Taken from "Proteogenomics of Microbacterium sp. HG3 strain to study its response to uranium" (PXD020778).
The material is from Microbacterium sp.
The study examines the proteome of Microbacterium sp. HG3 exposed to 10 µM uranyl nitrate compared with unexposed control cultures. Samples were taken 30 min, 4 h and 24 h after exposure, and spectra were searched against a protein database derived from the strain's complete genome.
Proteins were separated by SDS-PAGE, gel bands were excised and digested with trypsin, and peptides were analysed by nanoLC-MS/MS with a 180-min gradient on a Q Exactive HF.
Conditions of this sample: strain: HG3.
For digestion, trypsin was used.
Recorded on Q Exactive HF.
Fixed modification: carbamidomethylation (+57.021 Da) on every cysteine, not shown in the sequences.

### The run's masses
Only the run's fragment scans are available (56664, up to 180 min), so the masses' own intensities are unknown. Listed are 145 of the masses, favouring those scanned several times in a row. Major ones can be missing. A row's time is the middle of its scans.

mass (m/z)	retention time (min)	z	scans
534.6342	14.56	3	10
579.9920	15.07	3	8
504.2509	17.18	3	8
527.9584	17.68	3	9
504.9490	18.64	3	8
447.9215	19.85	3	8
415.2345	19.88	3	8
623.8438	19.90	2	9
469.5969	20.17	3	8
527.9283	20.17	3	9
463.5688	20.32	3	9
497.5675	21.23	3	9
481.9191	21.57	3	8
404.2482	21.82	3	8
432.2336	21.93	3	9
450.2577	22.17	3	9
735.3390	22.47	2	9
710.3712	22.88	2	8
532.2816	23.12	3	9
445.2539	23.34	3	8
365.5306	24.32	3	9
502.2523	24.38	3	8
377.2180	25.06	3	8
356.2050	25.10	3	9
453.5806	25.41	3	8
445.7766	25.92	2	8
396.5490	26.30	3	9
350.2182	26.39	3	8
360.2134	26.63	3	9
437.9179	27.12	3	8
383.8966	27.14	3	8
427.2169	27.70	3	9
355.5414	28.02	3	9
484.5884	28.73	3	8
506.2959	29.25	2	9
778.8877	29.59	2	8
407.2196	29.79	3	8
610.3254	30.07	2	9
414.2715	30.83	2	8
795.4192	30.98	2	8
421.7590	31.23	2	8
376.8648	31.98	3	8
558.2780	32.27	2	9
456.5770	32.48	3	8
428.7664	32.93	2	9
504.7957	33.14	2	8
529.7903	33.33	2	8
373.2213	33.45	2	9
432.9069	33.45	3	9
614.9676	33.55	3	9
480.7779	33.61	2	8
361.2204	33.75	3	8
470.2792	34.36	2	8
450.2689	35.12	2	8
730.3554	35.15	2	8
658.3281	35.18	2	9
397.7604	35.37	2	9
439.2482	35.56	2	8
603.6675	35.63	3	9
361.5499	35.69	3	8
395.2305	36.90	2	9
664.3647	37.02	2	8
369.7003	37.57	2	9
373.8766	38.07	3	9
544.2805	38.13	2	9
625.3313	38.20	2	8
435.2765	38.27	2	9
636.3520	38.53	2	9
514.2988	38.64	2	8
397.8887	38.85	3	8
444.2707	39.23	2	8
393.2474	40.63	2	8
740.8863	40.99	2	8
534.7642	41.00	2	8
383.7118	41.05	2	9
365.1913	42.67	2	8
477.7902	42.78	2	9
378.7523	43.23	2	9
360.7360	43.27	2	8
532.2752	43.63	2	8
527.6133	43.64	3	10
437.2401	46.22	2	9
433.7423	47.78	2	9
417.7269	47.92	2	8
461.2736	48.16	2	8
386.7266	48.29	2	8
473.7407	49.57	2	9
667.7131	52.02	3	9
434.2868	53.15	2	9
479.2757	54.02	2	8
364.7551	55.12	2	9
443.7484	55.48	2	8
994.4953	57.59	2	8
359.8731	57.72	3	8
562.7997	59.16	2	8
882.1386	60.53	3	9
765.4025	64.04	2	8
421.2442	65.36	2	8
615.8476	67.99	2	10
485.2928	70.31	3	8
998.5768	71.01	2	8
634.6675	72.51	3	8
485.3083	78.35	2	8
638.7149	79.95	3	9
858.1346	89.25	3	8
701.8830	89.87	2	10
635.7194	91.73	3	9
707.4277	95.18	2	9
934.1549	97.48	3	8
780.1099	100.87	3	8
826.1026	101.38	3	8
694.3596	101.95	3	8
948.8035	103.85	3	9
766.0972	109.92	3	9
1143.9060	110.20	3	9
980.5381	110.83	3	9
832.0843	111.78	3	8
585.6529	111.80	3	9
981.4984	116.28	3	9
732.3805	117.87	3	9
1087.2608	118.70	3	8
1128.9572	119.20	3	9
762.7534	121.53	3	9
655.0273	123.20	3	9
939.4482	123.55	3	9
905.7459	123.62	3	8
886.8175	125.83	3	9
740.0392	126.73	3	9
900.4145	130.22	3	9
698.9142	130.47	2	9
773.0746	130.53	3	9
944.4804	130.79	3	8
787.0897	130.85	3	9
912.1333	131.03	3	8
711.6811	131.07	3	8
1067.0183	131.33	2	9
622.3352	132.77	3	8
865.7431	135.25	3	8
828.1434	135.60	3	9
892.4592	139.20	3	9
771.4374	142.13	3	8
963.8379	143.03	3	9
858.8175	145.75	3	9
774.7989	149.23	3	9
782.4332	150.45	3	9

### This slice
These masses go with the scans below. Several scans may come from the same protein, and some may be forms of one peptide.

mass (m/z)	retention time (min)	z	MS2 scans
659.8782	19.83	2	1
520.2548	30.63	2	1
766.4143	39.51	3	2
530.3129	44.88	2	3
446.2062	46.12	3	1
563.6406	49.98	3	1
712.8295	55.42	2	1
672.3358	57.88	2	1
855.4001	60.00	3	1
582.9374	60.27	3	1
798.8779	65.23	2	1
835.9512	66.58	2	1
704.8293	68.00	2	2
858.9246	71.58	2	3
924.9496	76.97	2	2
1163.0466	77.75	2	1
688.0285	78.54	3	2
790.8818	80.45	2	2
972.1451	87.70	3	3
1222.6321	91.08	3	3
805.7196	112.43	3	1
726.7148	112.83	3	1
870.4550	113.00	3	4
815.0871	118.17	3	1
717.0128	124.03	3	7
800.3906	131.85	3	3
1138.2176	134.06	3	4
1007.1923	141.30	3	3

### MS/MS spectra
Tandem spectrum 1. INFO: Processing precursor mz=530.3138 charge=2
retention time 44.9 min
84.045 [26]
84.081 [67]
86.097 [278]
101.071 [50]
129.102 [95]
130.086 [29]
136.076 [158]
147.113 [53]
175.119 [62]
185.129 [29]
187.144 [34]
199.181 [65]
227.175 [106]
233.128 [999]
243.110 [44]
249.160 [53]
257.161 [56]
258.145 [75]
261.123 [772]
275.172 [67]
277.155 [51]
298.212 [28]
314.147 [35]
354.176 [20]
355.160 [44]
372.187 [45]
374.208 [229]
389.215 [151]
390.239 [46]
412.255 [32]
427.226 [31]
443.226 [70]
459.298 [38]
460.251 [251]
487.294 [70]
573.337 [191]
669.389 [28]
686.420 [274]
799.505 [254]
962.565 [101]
Ion assignments: 86.097 (immonium L/I) | 175.119 (y1+) | 199.181 (internal IL-CO) | 227.175 (internal IL) | 233.128 (a2+) | 261.123 (b2+) | 374.208 (b3+) | 443.226 (y4-NH3+) | 459.298 (a4+) | 460.251 (y4+) | 487.294 (b4+) | 573.337 (y5+) | 669.389 (y6-NH3+) | 686.420 (y6+) | 799.505 (y7+)
First choice: M(ox)ILLLTSPR
P(correct): 0.99

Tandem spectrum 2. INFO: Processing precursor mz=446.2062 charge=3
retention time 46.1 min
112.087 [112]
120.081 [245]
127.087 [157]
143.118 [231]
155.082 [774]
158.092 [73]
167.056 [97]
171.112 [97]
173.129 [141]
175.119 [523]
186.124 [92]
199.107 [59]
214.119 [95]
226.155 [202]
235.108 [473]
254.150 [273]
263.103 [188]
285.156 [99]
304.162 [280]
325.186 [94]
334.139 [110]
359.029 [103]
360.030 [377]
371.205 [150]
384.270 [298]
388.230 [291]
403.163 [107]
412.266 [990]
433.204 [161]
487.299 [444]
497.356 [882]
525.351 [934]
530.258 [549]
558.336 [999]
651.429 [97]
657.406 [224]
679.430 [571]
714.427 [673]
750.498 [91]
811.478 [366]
Ion assignments: 112.087 (immonium R-NH3) | 120.081 (immonium F) | 158.092 (y1-NH3+) | 175.119 (y1+) | 235.108 (a2+) | 263.103 (b2+) | 304.162 (y2+) | 334.139 (b3+) | 403.163 (b4-H2O+) | 433.204 (y3+) | 530.258 (y4+)
First choice: DFASIDSAPEER
P(correct): 0.99
Protein: Elongation factor Tu (tuf, A0ACD4B3X4, Microbacterium maritypicum)
Further peaks fit a co-eluting peptide: RLAAIPGVAVNVR (3+, m/z 445.95): 388.230 (y3+) | 412.266 (b4+) | 487.299 (y4+) | 525.351 (b5+) | 558.336 (y5+) | 657.406 (y6+) | 679.430 (b7+) | 714.427 (y7+) | 811.478 (y8+)

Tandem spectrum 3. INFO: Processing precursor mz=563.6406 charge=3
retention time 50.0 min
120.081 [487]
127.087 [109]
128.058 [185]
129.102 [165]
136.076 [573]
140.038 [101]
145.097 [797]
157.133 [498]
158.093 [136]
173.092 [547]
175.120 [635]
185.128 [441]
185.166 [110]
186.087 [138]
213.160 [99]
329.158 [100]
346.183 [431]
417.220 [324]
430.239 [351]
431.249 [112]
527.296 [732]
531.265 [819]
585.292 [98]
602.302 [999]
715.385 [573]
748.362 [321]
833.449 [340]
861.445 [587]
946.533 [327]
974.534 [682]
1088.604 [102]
Ion assignments: 136.076 (immonium Y) | 157.133 (a2+) | 158.093 (y1-NH3+) | 175.120 (y1+) | 185.128 (b2+) | 186.087 (internal AN) | 329.158 (y3-NH3+) | 346.183 (y3+) | 417.220 (y4+) | 531.265 (y5+) | 585.292 (b5+) | 602.302 (y6+) | 715.385 (y7+) | 748.362 (b6+) | 833.449 (a7+) | 861.445 (b7+) | 946.533 (a8+) | 974.534 (b8+)
First choice: LAEDRYLIIANAGNR
P(correct): 0.99

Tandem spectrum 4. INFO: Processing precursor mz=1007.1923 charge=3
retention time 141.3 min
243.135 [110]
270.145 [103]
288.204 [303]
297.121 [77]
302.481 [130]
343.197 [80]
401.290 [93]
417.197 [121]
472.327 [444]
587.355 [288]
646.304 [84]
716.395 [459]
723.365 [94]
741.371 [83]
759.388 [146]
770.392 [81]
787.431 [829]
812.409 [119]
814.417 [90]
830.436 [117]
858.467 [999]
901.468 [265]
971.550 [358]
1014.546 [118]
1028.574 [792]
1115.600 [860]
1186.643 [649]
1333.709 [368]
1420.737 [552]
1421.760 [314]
Ion assignments: 243.135 (internal LE) | 270.145 (b3-H2O+) | 288.204 (y2+) | 343.197 (internal TQL) | 401.290 (y3+) | 417.197 (b4+) | 472.327 (y4+) | 587.355 (y5+) | 646.304 (b6+) | 716.395 (y6+) | 741.371 (b7-H2O+) | 759.388 (b7+) | 770.392 (y7-NH3+) | 787.431 (y7+) | 812.409 (b8-H2O+) | 830.436 (b8+) | 858.467 (y8+) | 901.468 (b9+) | 971.550 (y9+) | 1014.546 (b10+) | 1028.574 (y10+) | 1115.600 (y11+) | 1186.643 (y12+) | 1333.709 (y13+) | 1420.737 (y14+)
First choice: SSLETQLAALEGGASALSFASGLAAEDALLR
P(correct): 0.99
Protein: Cystathionine gamma-synthase (F6W70_03380, A0AAD3X3A2, Microbacterium maritypicum)

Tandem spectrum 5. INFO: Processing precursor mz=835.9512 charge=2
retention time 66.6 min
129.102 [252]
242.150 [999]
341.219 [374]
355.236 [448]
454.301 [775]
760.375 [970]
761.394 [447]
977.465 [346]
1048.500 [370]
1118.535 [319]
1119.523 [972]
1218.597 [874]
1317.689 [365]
Ion assignments: 242.150 (b3+) | 341.219 (internal VVAA) | 355.236 (b4+) | 454.301 (b5+) | 760.375 (y7+) | 1118.535 (y11+)
First choice: GAILVVAATDGPMAQTR
P(correct): 0.90
Protein: Elongation factor Tu (tuf, A0ACD4B3X4, Microbacterium maritypicum)

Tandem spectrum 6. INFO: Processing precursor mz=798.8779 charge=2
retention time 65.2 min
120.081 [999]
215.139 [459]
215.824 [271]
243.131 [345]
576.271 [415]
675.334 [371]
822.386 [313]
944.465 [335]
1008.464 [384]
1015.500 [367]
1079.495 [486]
Ion assignments: 120.081 (immonium F) | 215.139 (a2+) | 243.131 (b2+) | 576.271 (y5+) | 675.334 (y6+) | 822.386 (y7+) | 1008.464 (y8+) | 1015.500 (y9-CH4SO+) | 1079.495 (y9+)
First choice: LEQFAWM(ox)VSAENR
P(correct): 0.99
Protein: DNA starvation/stationary phase protection protein (NMQ05_11965, A0ACD4B2L5, Microbacterium maritypicum)

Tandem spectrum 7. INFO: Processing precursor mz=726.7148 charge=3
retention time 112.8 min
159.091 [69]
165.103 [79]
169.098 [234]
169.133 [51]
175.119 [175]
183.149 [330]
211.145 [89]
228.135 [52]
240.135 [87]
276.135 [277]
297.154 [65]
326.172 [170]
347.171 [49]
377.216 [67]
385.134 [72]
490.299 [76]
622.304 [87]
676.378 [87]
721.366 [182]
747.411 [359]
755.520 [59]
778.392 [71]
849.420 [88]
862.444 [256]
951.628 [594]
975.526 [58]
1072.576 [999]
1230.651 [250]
Ion assignments: 159.091 (immonium W) | 169.098 (internal AP) | 175.119 (y1+) | 183.149 (internal PL-CO) | 211.145 (internal PL) | 228.135 (internal AVG) | 276.135 (b2+) | 326.172 (internal PLD) | 347.171 (internal QFA) | 377.216 (y3+) | 490.299 (y4+) | 622.304 (b5+) | 676.378 (y5+) | 721.366 (b6+) | 747.411 (y6+) | 778.392 (b7+) | 849.420 (b8+) | 862.444 (y7+) | 975.526 (y8+) | 1072.576 (y9+) | 1230.651 (y11+)
First choice: FQQFAVGAVSAPLDAWLTTR
P(correct): 0.99
Protein: Cystathionine gamma-synthase (F6W70_03380, A0AAD3X3A2, Microbacterium maritypicum)

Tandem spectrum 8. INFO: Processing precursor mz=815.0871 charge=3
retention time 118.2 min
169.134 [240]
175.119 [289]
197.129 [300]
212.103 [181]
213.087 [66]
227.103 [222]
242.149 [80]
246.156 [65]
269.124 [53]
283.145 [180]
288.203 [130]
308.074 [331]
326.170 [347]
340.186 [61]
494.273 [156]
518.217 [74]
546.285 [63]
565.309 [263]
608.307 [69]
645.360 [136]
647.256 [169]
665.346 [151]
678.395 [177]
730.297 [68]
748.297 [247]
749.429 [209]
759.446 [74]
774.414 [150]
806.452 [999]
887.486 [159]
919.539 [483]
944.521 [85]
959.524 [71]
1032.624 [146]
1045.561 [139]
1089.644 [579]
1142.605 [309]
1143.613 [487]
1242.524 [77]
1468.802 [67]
Ion assignments: 175.119 (y1+) | 283.145 (a2+) | 288.203 (y2+) | 546.285 (y4+) | 645.360 (y5+) | 887.486 (y7+) | 1045.561 (y9+) | 1142.605 (y10+) | 1143.613 (y10+ iso1)
First choice: YFPEPDLLPVEPSAELVEELR with an M+1 precursor
P(correct): 0.90

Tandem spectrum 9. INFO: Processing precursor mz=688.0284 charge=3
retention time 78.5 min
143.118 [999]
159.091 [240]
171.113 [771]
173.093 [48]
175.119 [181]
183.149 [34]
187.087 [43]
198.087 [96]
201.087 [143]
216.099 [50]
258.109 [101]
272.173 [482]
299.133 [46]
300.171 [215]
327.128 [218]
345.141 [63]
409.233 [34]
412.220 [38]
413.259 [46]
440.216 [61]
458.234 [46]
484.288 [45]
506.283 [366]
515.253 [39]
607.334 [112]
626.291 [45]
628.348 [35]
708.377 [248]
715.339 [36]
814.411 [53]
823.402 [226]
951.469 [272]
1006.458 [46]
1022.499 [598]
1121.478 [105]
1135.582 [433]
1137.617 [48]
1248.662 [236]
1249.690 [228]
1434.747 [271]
Ion assignments: 143.118 (a2+) | 159.091 (immonium W) | 171.113 (b2+) | 173.093 (internal AE-CO) | 175.119 (y1+) | 198.087 (internal GSA-H2O) | 201.087 (internal AE) | 216.099 (internal GSA) | 258.109 (internal AEG) | 272.173 (y2+) | 300.171 (internal IW) | 327.128 (internal QDT-H2O) | 345.141 (internal QDT) | 409.233 (y3+) | 484.288 (internal AIWL) | 506.283 (y4+) | 515.253 (b6+) | 607.334 (y5+) | 708.377 (y6+) | 814.411 (b8+) | 823.402 (y7+) | 951.469 (y8+) | 1022.499 (y9+) | 1135.582 (y10+) | 1248.662 (y11+) | 1434.747 (y12+)
First choice: VAEGSAIWLLAQDTTPHPR
P(correct): 0.99

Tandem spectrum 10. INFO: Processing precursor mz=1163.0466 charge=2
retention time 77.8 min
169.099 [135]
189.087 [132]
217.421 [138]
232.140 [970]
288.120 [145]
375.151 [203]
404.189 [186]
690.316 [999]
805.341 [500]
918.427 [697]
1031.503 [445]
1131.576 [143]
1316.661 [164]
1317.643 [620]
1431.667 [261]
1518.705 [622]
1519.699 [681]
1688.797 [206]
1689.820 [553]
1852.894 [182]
Ion assignments: 169.099 (b2-H2O+) | 189.087 (internal ST) | 232.140 (y2+) | 288.120 (internal TAD) | 375.151 (internal STAD) | 404.189 (y4+) | 690.316 (y7+) | 805.341 (y8+) | 918.427 (y9+) | 1031.503 (y10+) | 1431.667 (y14+) | 1518.705 (y15+) | 1519.699 (y15+ iso1) | 1688.797 (y17+)
First choice: VSTADYGLSDGEVILDGTQGDGR
P(correct): 0.90

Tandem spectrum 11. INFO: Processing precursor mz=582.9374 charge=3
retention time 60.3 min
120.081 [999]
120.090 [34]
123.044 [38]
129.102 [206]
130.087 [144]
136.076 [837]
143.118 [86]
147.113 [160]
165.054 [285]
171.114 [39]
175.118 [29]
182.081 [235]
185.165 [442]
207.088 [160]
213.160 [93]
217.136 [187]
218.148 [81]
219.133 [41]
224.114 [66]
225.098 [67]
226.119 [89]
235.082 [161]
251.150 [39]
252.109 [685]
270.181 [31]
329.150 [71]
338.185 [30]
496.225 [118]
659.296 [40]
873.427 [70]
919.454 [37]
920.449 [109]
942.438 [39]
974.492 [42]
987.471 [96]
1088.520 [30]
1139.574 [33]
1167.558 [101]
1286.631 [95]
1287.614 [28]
Ion assignments: 120.081 (immonium F) | 136.076 (immonium Y) | 182.081 (y1+) | 224.114 (a2+) | 226.119 (internal PQ) | 235.082 (b2-NH3+) | 252.109 (b2+) | 329.150 (y2+) | 496.225 (b4+) | 659.296 (b5+) | 873.427 (y6+) | 987.471 (y7+) | 1088.520 (y8+)
First choice: HNPFYTNYRPQFY
P(correct): 0.99
Protein: Elongation factor Tu (tuf, A0ACD4B3X4, Microbacterium maritypicum)

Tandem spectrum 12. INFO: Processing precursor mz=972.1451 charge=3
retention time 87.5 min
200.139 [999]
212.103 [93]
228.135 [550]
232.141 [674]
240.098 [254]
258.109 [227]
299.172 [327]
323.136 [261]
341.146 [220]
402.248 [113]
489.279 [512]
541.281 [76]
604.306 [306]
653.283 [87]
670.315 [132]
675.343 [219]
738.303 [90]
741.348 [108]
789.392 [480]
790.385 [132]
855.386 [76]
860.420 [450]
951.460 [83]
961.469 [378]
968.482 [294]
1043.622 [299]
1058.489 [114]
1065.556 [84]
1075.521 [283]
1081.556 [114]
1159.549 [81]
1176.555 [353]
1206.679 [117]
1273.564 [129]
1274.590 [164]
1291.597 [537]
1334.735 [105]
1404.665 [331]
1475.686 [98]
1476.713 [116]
Ion assignments: 200.139 (a2+) | 228.135 (b2+) | 232.141 (y2+) | 240.098 (internal QE-H2O) | 258.109 (internal QE) | 299.172 (b3+) | 402.248 (y4+) | 489.279 (y5+) | 541.281 (b5+) | 604.306 (y6+) | 653.283 (b6-NH3+) | 670.315 (b6+) | 675.343 (y7+) | 741.348 (b7+) | 789.392 (y8+) | 855.386 (b8+) | 860.420 (y9+) | 951.460 (b9-NH3+) | 961.469 (y10+) | 968.482 (b9+) | 1058.489 (y11-NH3+) | 1075.521 (y11+) | 1081.556 (b10+) | 1159.549 (y12-NH3+) | 1176.555 (y12+) | 1273.564 (y13-H2O+) | 1291.597 (y13+) | 1404.665 (y14+) | 1475.686 (y15+)
First choice: NIANQEANLIEQTALDTNTANADSGIGR
P(correct): 0.99

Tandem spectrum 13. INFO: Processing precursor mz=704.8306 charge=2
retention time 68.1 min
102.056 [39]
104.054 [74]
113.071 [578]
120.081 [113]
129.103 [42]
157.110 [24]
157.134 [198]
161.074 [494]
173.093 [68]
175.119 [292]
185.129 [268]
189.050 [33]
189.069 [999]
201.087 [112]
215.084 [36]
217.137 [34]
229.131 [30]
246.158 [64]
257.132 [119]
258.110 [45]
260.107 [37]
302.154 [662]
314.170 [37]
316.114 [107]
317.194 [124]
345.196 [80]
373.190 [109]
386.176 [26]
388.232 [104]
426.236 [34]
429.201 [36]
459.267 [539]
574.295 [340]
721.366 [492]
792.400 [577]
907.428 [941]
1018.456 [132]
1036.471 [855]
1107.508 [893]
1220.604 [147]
Ion assignments: 102.056 (immonium E) | 104.054 (immonium M) | 120.081 (immonium F) | 157.110 (y1-H2O+) | 157.134 (internal LA-CO) | 161.074 (a2+) | 173.093 (internal AE-CO) | 175.119 (y1+) | 185.129 (internal LA) | 189.069 (b2+) | 201.087 (internal AE) | 229.131 (y2-NH3+) | 246.158 (y2+) | 258.110 (internal DAA) | 302.154 (b3+) | 314.170 (internal LAE) | 316.114 (internal AED) | 317.194 (y3+) | 345.196 (a4+) | 373.190 (b4+) | 388.232 (y4+) | 429.201 (internal LAED) | 459.267 (y5+) | 574.295 (y6+) | 721.366 (y7+) | 792.400 (y8+) | 907.428 (y9+) | 1018.456 (y10-H2O+) | 1036.471 (y10+) | 1107.508 (y11+) | 1220.604 (y12+)
First choice: GMLAEDAFDAAAAR
P(correct): 0.99

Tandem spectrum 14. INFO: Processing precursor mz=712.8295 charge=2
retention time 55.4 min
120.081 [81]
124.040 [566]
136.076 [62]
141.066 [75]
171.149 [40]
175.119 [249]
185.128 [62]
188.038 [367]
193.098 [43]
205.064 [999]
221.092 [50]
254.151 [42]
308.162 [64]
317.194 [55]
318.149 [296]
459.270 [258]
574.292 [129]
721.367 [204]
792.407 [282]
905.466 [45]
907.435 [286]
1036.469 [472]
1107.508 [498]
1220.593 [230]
Compared with scan 13, this peptide measures about 16.00 Da heavier. Recurring here: scan 13's y5+, y6+, y7+, y8+, y9+, y10+, y11+ and y12+. Moved by the same mass: scan 13's b2+ to 205.064, b3+ to 318.149.
Ion assignments: 120.081 (immonium F) | 141.066 (b2-CH4SO+) | 175.119 (y1+) | 185.128 (internal LA) | 205.064 (b2+) | 254.151 (b3-CH4SO+) | 317.194 (y3+) | 318.149 (b3+) | 459.270 (y5+) | 574.292 (y6+) | 721.367 (y7+) | 792.407 (y8+) | 907.435 (y9+) | 1036.469 (y10+) | 1107.508 (y11+) | 1220.593 (y12+)
First choice: GM(ox)LAEDAFDAAAAR
P(correct): 0.99

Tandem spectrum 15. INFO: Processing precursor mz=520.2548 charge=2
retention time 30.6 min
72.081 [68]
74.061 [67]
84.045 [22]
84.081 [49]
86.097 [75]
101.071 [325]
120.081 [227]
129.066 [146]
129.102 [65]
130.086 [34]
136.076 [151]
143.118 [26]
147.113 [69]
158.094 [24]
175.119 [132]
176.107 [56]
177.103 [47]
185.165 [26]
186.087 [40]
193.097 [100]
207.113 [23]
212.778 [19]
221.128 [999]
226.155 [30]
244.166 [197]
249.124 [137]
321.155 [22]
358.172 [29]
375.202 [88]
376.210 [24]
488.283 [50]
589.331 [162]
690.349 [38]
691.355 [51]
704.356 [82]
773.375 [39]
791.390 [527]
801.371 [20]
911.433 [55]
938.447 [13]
Ion assignments: 74.061 (a1+) | 84.045 (immonium E-H2O) | 86.097 (immonium L/I) | 120.081 (immonium F) | 158.094 (y1-NH3+) | 175.119 (y1+) | 221.128 (a2+) | 249.124 (b2+) | 358.172 (y3-NH3+) | 375.202 (y3+) | 488.283 (y4+) | 589.331 (y5+) | 704.356 (y6+) | 773.375 (y7-H2O+) | 791.390 (y7+)
First choice: TFSDTIAER
P(correct): 0.99
Protein: DNA starvation/stationary phase protection protein (NMQ05_11965, A0ACD4B2L5, Microbacterium maritypicum)

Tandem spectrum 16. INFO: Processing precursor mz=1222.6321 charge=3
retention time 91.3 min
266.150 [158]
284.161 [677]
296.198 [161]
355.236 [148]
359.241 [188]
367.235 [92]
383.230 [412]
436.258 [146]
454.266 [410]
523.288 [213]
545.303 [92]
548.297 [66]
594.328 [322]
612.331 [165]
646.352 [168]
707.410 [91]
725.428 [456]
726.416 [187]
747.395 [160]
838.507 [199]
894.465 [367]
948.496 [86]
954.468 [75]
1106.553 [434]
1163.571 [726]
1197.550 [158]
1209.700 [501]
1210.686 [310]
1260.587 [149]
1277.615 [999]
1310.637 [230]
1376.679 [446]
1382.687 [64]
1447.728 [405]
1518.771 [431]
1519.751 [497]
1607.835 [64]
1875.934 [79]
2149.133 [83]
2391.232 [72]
Ion assignments: 266.150 (b3-H2O+) | 284.161 (b3+) | 296.198 (internal PVV) | 355.236 (a4+) | 359.241 (y3+) | 367.235 (internal PVVA) | 383.230 (b4+) | 436.258 (b5-H2O+) | 454.266 (b5+) | 523.288 (b6-H2O+) | 545.303 (y5+) | 594.328 (b7-H2O+) | 612.331 (b7+) | 646.352 (y6+) | 707.410 (b8-H2O+) | 725.428 (b8+) | 747.395 (y7+) | 838.507 (b9+) | 894.465 (y8+) | 1106.553 (y10+) | 1163.571 (y11+) | 1209.700 (b13+) | 1260.587 (y12-NH3+) | 1277.615 (y12+) | 1376.679 (y13+) | 1447.728 (y14+) | 1518.771 (y15+)
First choice: SPVVASALIGASRPEQLDENIAAVNGPDFTTGELAR
P(correct): 0.99

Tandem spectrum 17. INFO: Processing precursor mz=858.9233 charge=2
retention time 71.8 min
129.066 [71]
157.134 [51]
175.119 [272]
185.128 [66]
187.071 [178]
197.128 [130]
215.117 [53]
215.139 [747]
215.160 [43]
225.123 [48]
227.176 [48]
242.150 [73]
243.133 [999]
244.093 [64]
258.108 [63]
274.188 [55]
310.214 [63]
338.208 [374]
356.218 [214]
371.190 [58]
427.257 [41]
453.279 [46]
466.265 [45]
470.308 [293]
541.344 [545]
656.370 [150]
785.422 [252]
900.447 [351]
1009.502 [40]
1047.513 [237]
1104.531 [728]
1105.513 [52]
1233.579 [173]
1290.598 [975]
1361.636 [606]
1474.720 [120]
Ion assignments: 129.066 (internal AG) | 157.134 (internal LA-CO) | 175.119 (y1+) | 185.128 (internal LA) | 187.071 (internal GQ(deam)) | 197.128 (internal PV) | 215.139 (a2+) | 225.123 (b2-H2O+) | 227.176 (internal LL) | 242.150 (internal LAG) | 243.133 (b2+) | 244.093 (internal GQ(deam)G) | 258.108 (internal AGQ(deam)) | 274.188 (y2+) | 338.208 (b3-H2O+) | 356.218 (b3+) | 427.257 (b4+) | 453.279 (y4-NH3+) | 466.265 (b5-H2O+) | 470.308 (y4+) | 541.344 (y5+) | 656.370 (y6+) | 785.422 (y7+) | 900.447 (y8+) | 1047.513 (y9+) | 1104.531 (y10+) | 1233.579 (y11+) | 1290.598 (y12+) | 1361.636 (y13+) | 1474.720 (y14+)
First choice: ELLAGQ(deam)GFDEDAPVVR
P(correct): 0.99
Protein: Elongation factor Tu (tuf, A0ACD4B3X4, Microbacterium maritypicum)

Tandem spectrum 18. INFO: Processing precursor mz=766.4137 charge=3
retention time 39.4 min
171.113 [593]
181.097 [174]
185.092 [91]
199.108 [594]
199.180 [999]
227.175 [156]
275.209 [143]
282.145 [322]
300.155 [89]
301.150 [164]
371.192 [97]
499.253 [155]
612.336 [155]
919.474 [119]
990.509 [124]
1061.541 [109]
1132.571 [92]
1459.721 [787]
Ion assignments: 171.113 (internal PT-CO) | 181.097 (internal PT-H2O) | 199.108 (internal PT) | 199.180 (a2+) | 227.175 (b2+) | 275.209 (y2+) | 282.145 (internal PTT-H2O) | 300.155 (internal PTT) | 301.150 (internal TAQ) | 371.192 (internal PTTA) | 499.253 (internal PTTAQ) | 612.336 (internal PTTAQL) | 919.474 (y7+) | 990.509 (y8+) | 1061.541 (y9+) | 1132.571 (y10+) | 1459.721 (y13+)
First choice: ILPTTAQLPTEAAAEEEKEKK
P(correct): 0.90

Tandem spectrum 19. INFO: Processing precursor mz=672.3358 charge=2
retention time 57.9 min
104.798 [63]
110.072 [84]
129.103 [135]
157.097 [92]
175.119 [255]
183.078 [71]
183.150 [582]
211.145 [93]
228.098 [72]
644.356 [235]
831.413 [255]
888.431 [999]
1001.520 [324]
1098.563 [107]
Ion assignments: 175.119 (y1+) | 183.150 (internal PL-CO) | 211.145 (internal PL) | 228.098 (b3-H2O+) | 831.413 (y7+) | 888.431 (y8+) | 1001.520 (y9+) | 1098.563 (y10+)
First choice: GTSPLGGAENWVR
P(correct): 0.90

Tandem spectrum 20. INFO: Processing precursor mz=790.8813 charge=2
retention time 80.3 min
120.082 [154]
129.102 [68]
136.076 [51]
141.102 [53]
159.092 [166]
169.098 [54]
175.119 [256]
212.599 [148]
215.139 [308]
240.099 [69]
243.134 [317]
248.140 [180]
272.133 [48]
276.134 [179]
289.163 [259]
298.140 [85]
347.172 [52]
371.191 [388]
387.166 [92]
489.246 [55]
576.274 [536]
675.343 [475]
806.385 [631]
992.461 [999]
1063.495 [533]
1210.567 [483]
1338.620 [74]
Compared with scan 6, the neutral mass is about 15.99 Da lighter. The peaks in common include scan 6's b2+, y5+ and y6+. Shifted by that mass: that scan's y7+ to 806.385, y8+ to 992.461, y9+ to 1063.495.
Ion assignments: 120.082 (immonium F) | 159.092 (immonium W) | 175.119 (y1+) | 215.139 (a2+) | 243.134 (b2+) | 248.140 (internal QF-CO) | 272.133 (y2-NH3+) | 276.134 (internal QF) | 289.163 (y2+) | 347.172 (internal QFA) | 371.191 (b3+) | 489.246 (y4+) | 576.274 (y5+) | 675.343 (y6+) | 806.385 (y7+) | 992.461 (y8+) | 1063.495 (y9+) | 1210.567 (y10+) | 1338.620 (y11+)
First choice: LEQFAWMVSAENR
P(correct): 0.99
Protein: DNA starvation/stationary phase protection protein (NMQ05_11965, A0ACD4B2L5, Microbacterium maritypicum)

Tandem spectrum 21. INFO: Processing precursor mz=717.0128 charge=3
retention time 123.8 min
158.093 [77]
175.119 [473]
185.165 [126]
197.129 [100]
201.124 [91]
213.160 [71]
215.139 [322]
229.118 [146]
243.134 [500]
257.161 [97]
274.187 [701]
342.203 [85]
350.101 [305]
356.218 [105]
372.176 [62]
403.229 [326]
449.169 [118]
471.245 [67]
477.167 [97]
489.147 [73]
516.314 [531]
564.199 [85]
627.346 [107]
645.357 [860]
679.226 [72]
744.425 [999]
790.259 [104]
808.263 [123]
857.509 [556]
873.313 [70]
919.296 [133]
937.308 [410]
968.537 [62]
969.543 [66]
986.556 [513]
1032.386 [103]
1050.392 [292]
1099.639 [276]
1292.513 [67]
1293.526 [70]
Ion assignments: 158.093 (y1-NH3+) | 175.119 (y1+) | 185.165 (internal LV-CO) | 201.124 (internal VE-CO) | 213.160 (internal LV) | 215.139 (internal EI-CO) | 229.118 (internal VE) | 243.134 (internal EI) | 257.161 (y2-NH3+) | 274.187 (y2+) | 342.203 (internal ELV) | 350.101 (b3+) | 356.218 (internal EIL) | 372.176 (internal EEI) | 403.229 (y3+) | 449.169 (b4+) | 471.245 (internal ELVE) | 477.167 (internal DM(ox)VD) | 489.147 (internal DDEE) | 516.314 (y4+) | 564.199 (b5+) | 627.346 (y5-H2O+) | 645.357 (y5+) | 679.226 (b6+) | 744.425 (y6+) | 790.259 (b7-H2O+) | 808.263 (b7+) | 857.509 (y7+) | 873.313 (b8-CH4SO+) | 919.296 (b8-H2O+) | 937.308 (b8+) | 968.537 (y8-H2O+) | 969.543 (y8-H2O+ iso1) | 986.556 (y8+) | 1032.386 (b9-H2O+) | 1050.392 (b9+) | 1099.639 (y9+) | 1292.513 (b11+) | 1293.526 (b11+ iso1)
First choice: SDM(ox)VDDEEILELVELEVR
P(correct): 0.99
Protein: Elongation factor Tu (tuf, A0ACD4B3X4, Microbacterium maritypicum)

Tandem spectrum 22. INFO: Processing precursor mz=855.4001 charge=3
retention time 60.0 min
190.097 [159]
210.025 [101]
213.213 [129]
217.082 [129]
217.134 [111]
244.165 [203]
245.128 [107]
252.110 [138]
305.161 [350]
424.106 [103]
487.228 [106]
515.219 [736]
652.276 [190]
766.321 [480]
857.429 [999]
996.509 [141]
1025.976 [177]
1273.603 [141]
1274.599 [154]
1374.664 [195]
Ion assignments: 217.082 (a2+) | 217.134 (internal PF-CO) | 245.128 (internal PF) | 252.110 (internal HN) | 305.161 (y2-NH3+) | 487.228 (a5+) | 515.219 (b5+) | 652.276 (b6+) | 766.321 (b7+) | 857.429 (y6+) | 996.509 (y7-NH3+) | 1273.603 (y9-NH3+) | 1274.599 (y9-NH3+ iso1) | 1374.664 (y10-NH3+)
First choice: DEGGRHNPFYTNYRPQFYFR
P(correct): 0.60
Protein: Elongation factor Tu (tuf, A0ACD4B3X4, Microbacterium maritypicum), if the peptide is right

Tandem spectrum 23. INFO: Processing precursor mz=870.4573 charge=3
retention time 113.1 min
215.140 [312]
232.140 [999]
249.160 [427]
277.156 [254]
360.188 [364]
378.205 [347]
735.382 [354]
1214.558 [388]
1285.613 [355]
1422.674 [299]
Ion assignments: 215.140 (internal TL) | 232.140 (y2+) | 249.160 (a2+) | 277.156 (b2+) | 360.188 (b3-H2O+) | 378.205 (b3+) | 735.382 (y7+) | 1214.558 (y12+) | 1285.613 (y13+) | 1422.674 (y14+)
First choice: LYTLVLGSQVLHAAGYGMGLAFDGR
P(correct): 0.90

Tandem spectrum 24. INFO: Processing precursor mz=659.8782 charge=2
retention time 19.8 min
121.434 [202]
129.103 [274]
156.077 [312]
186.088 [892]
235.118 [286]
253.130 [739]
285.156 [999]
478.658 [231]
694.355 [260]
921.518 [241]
Ion assignments: 156.077 (y1+) | 186.088 (b2+) | 235.118 (y2-H2O+) | 253.130 (y2+) | 285.156 (b3+) | 694.355 (y7+) | 921.518 (y9+)
First choice: GQVIVKPGSVTPH
P(correct): 0.99
Protein: Elongation factor Tu (tuf, A0ACD4B3X4, Microbacterium maritypicum)

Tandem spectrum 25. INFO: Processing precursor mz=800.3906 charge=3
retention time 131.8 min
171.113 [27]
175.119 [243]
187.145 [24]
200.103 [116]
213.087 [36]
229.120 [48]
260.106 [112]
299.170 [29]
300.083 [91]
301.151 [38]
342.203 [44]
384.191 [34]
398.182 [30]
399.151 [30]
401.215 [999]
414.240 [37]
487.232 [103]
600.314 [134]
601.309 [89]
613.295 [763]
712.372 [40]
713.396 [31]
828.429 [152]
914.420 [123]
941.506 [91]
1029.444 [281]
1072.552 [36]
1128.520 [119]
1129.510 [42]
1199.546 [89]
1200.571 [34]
Ion assignments: 171.113 (internal AV) | 175.119 (y1+) | 200.103 (internal QA) | 213.087 (internal PD) | 229.120 (internal LD) | 260.106 (internal MQ) | 299.170 (internal QAV) | 301.151 (internal TQA) | 342.203 (internal ILD) | 384.191 (y3-NH3+) | 398.182 (b3-H2O+) | 401.215 (y3+) | 487.232 (b4+) | 600.314 (b5+) | 613.295 (y5+) | 712.372 (y6+) | 713.396 (b6+) | 828.429 (b7+) | 914.420 (y8+) | 941.506 (b8+) | 1029.444 (y9+) | 1072.552 (b9+) | 1128.520 (y10+) | 1199.546 (y11+)
First choice: WTQAILDLMQAVDDSVPDPER
P(correct): 0.99
Protein: Elongation factor Tu (tuf, A0ACD4B3X4, Microbacterium maritypicum)

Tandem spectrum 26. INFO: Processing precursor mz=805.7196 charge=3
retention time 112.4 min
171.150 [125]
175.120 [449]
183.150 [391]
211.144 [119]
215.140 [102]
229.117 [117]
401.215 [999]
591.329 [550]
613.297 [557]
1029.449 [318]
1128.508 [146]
Relative to scan 25, the neutral mass is about 15.99 Da heavier. Shared peaks include that scan's y1+, y3+, y5+, y9+ and y10+.
Ion assignments: 175.120 (y1+) | 229.117 (internal LD) | 401.215 (y3+) | 613.297 (y5+) | 1029.449 (y9+) | 1128.508 (y10+)
First choice: WTQAILDLM(ox)QAVDDSVPDPER
P(correct): 0.90
Protein: Elongation factor Tu (tuf, A0ACD4B3X4, Microbacterium maritypicum)

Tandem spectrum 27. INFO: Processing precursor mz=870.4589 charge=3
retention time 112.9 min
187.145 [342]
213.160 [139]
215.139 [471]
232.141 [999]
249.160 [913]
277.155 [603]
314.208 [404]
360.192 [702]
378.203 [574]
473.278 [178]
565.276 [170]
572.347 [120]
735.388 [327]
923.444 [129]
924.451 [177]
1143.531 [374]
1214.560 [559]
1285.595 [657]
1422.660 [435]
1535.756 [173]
Same precursor as scan 23 and at about the same time. Recurring here: scan 23's b2+, b3+, y2+, y7+, y12+, y13+ and y14+.
Ion assignments: 187.145 (internal TL-CO) | 213.160 (internal LV) | 215.139 (internal TL) | 232.141 (y2+) | 249.160 (a2+) | 277.155 (b2+) | 314.208 (internal TLV) | 360.192 (b3-H2O+) | 378.203 (b3+) | 473.278 (b4-H2O+) | 565.276 (y5+) | 572.347 (b5-H2O+) | 735.388 (y7+) | 923.444 (y9+) | 1143.531 (y11+) | 1214.560 (y12+) | 1285.595 (y13+) | 1422.660 (y14+) | 1535.756 (y15+)
First choice: LYTLVLGSQVLHAAGYGMGLAFDGR
P(correct): 0.90

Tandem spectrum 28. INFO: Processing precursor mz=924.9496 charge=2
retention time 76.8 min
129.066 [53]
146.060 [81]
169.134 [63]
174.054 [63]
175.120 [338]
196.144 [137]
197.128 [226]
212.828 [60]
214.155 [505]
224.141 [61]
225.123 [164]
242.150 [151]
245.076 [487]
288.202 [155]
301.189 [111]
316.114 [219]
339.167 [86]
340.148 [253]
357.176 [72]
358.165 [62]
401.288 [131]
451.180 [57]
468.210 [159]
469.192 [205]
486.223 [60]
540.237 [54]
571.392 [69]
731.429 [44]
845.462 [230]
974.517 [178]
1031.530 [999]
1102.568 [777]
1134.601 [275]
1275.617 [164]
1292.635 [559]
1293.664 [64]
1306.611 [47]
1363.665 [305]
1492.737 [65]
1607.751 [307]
Ion assignments: 129.066 (internal AG) | 175.120 (y1+) | 214.155 (a2+) | 224.141 (b2-H2O+) | 225.123 (b2-NH3+) | 242.150 (b2+) | 245.076 (internal DE) | 288.202 (y2+) | 316.114 (internal DEA) | 339.167 (b3-H2O+) | 340.148 (b3-NH3+) | 357.176 (b3+) | 401.288 (y3+) | 468.210 (b4-H2O+) | 469.192 (b4-NH3+) | 486.223 (b4+) | 540.237 (b5-NH3+) | 571.392 (y5+) | 731.429 (y6+) | 845.462 (y7+) | 974.517 (y8+) | 1031.530 (y9+) | 1102.568 (y10+) | 1275.617 (y11-NH3+) | 1292.635 (y11+) | 1363.665 (y12+) | 1492.737 (y13+) | 1607.751 (y14+)
First choice: QLDEAW(kyn)AGENCGLLLR
P(correct): 0.90
Protein: Elongation factor Tu (tuf, A0ACD4B3X4, Microbacterium maritypicum)

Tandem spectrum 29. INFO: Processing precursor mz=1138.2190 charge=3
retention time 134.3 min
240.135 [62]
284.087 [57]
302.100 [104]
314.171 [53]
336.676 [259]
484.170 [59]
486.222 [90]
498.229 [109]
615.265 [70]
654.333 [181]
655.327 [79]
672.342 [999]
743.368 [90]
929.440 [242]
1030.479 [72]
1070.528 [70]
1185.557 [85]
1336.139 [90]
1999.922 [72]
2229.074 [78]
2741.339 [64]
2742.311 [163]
Ion assignments: 284.087 (internal EGD-H2O) | 302.100 (internal EGD) | 314.171 (b3+) | 336.676 (y5++) | 486.222 (b5+) | 615.265 (b6+) | 654.333 (y5-H2O+) | 655.327 (y5-NH3+) | 672.342 (y5+) | 743.368 (b7+) | 929.440 (b8+) | 1030.479 (b9+) | 1070.528 (y9+) | 1185.557 (y10+) | 2741.339 (b25+)
First choice: ALEGDEKWTQAILDLMQAVDDSVPDPERDR
P(correct): 0.90
Protein: Elongation factor Tu (tuf, A0ACD4B3X4, Microbacterium maritypicum)

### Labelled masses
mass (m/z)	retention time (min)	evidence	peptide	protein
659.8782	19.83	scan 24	GQVIVKPGSVTPH	tuf
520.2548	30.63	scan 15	TFSDTIAER	DNA starvation/stationary phase protection protein (A0ACD4B2L5)
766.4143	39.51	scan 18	ILPTTAQLPTEAAAEEEKEKK	-
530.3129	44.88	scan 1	M(ox)ILLLTSPR	-
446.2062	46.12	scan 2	DFASIDSAPEER	tuf
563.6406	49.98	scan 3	LAEDRYLIIANAGNR	-
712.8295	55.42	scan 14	GM(ox)LAEDAFDAAAAR	-
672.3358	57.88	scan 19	GTSPLGGAENWVR	-
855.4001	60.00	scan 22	DEGGRHNPFYTNYRPQFYFR (uncertain)	tuf, if the peptide is right
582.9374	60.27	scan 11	HNPFYTNYRPQFY	tuf
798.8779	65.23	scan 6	LEQFAWM(ox)VSAENR	DNA starvation/stationary phase protection protein (A0ACD4B2L5)
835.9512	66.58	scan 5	GAILVVAATDGPMAQTR	tuf
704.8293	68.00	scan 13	GMLAEDAFDAAAAR	-
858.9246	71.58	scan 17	ELLAGQ(deam)GFDEDAPVVR	tuf
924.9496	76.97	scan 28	QLDEAW(kyn)AGENCGLLLR	tuf
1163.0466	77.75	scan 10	VSTADYGLSDGEVILDGTQGDGR	-
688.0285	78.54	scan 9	VAEGSAIWLLAQDTTPHPR	-
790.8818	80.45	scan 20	LEQFAWMVSAENR	DNA starvation/stationary phase protection protein (A0ACD4B2L5)
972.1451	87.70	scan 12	NIANQEANLIEQTALDTNTANADSGIGR	-
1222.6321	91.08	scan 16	SPVVASALIGASRPEQLDENIAAVNGPDFTTGELAR	-
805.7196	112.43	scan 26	WTQAILDLM(ox)QAVDDSVPDPER	tuf
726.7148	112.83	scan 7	FQQFAVGAVSAPLDAWLTTR	Cystathionine gamma-synthase (A0AAD3X3A2)
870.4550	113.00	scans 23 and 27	LYTLVLGSQVLHAAGYGMGLAFDGR	-
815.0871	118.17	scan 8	YFPEPDLLPVEPSAELVEELR with an M+1 precursor	-
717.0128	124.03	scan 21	SDM(ox)VDDEEILELVELEVR	tuf
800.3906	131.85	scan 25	WTQAILDLMQAVDDSVPDPER	tuf
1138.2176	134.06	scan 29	ALEGDEKWTQAILDLMQAVDDSVPDPERDR	tuf
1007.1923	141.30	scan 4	SSLETQLAALEGGASALSFASGLAAEDALLR	Cystathionine gamma-synthase (A0AAD3X3A2)

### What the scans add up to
- Scans 2, 5, 11, 17, 21, 24, 25, 26, 28 and 29: 9 peptides of Elongation factor Tu (tuf, A0ACD4B3X4, Microbacterium maritypicum). These scans cover residues 49-60, 104-120, 141-174, 180-209, 267-282, 292-304 and 322-334 of its 396 residues. Scan 22 may belong here too.
- Scans 4 and 7: 2 peptides of Cystathionine gamma-synthase (F6W70_03380, A0AAD3X3A2, Microbacterium maritypicum). These scans cover residues 57-87 and 226-245 of its 384 residues.
- Scans 6, 15 and 20: 2 peptides of DNA starvation/stationary phase protection protein (NMQ05_11965, A0ACD4B2L5, Microbacterium maritypicum). These scans cover residues 81-89 and 163-175 of its 180 residues.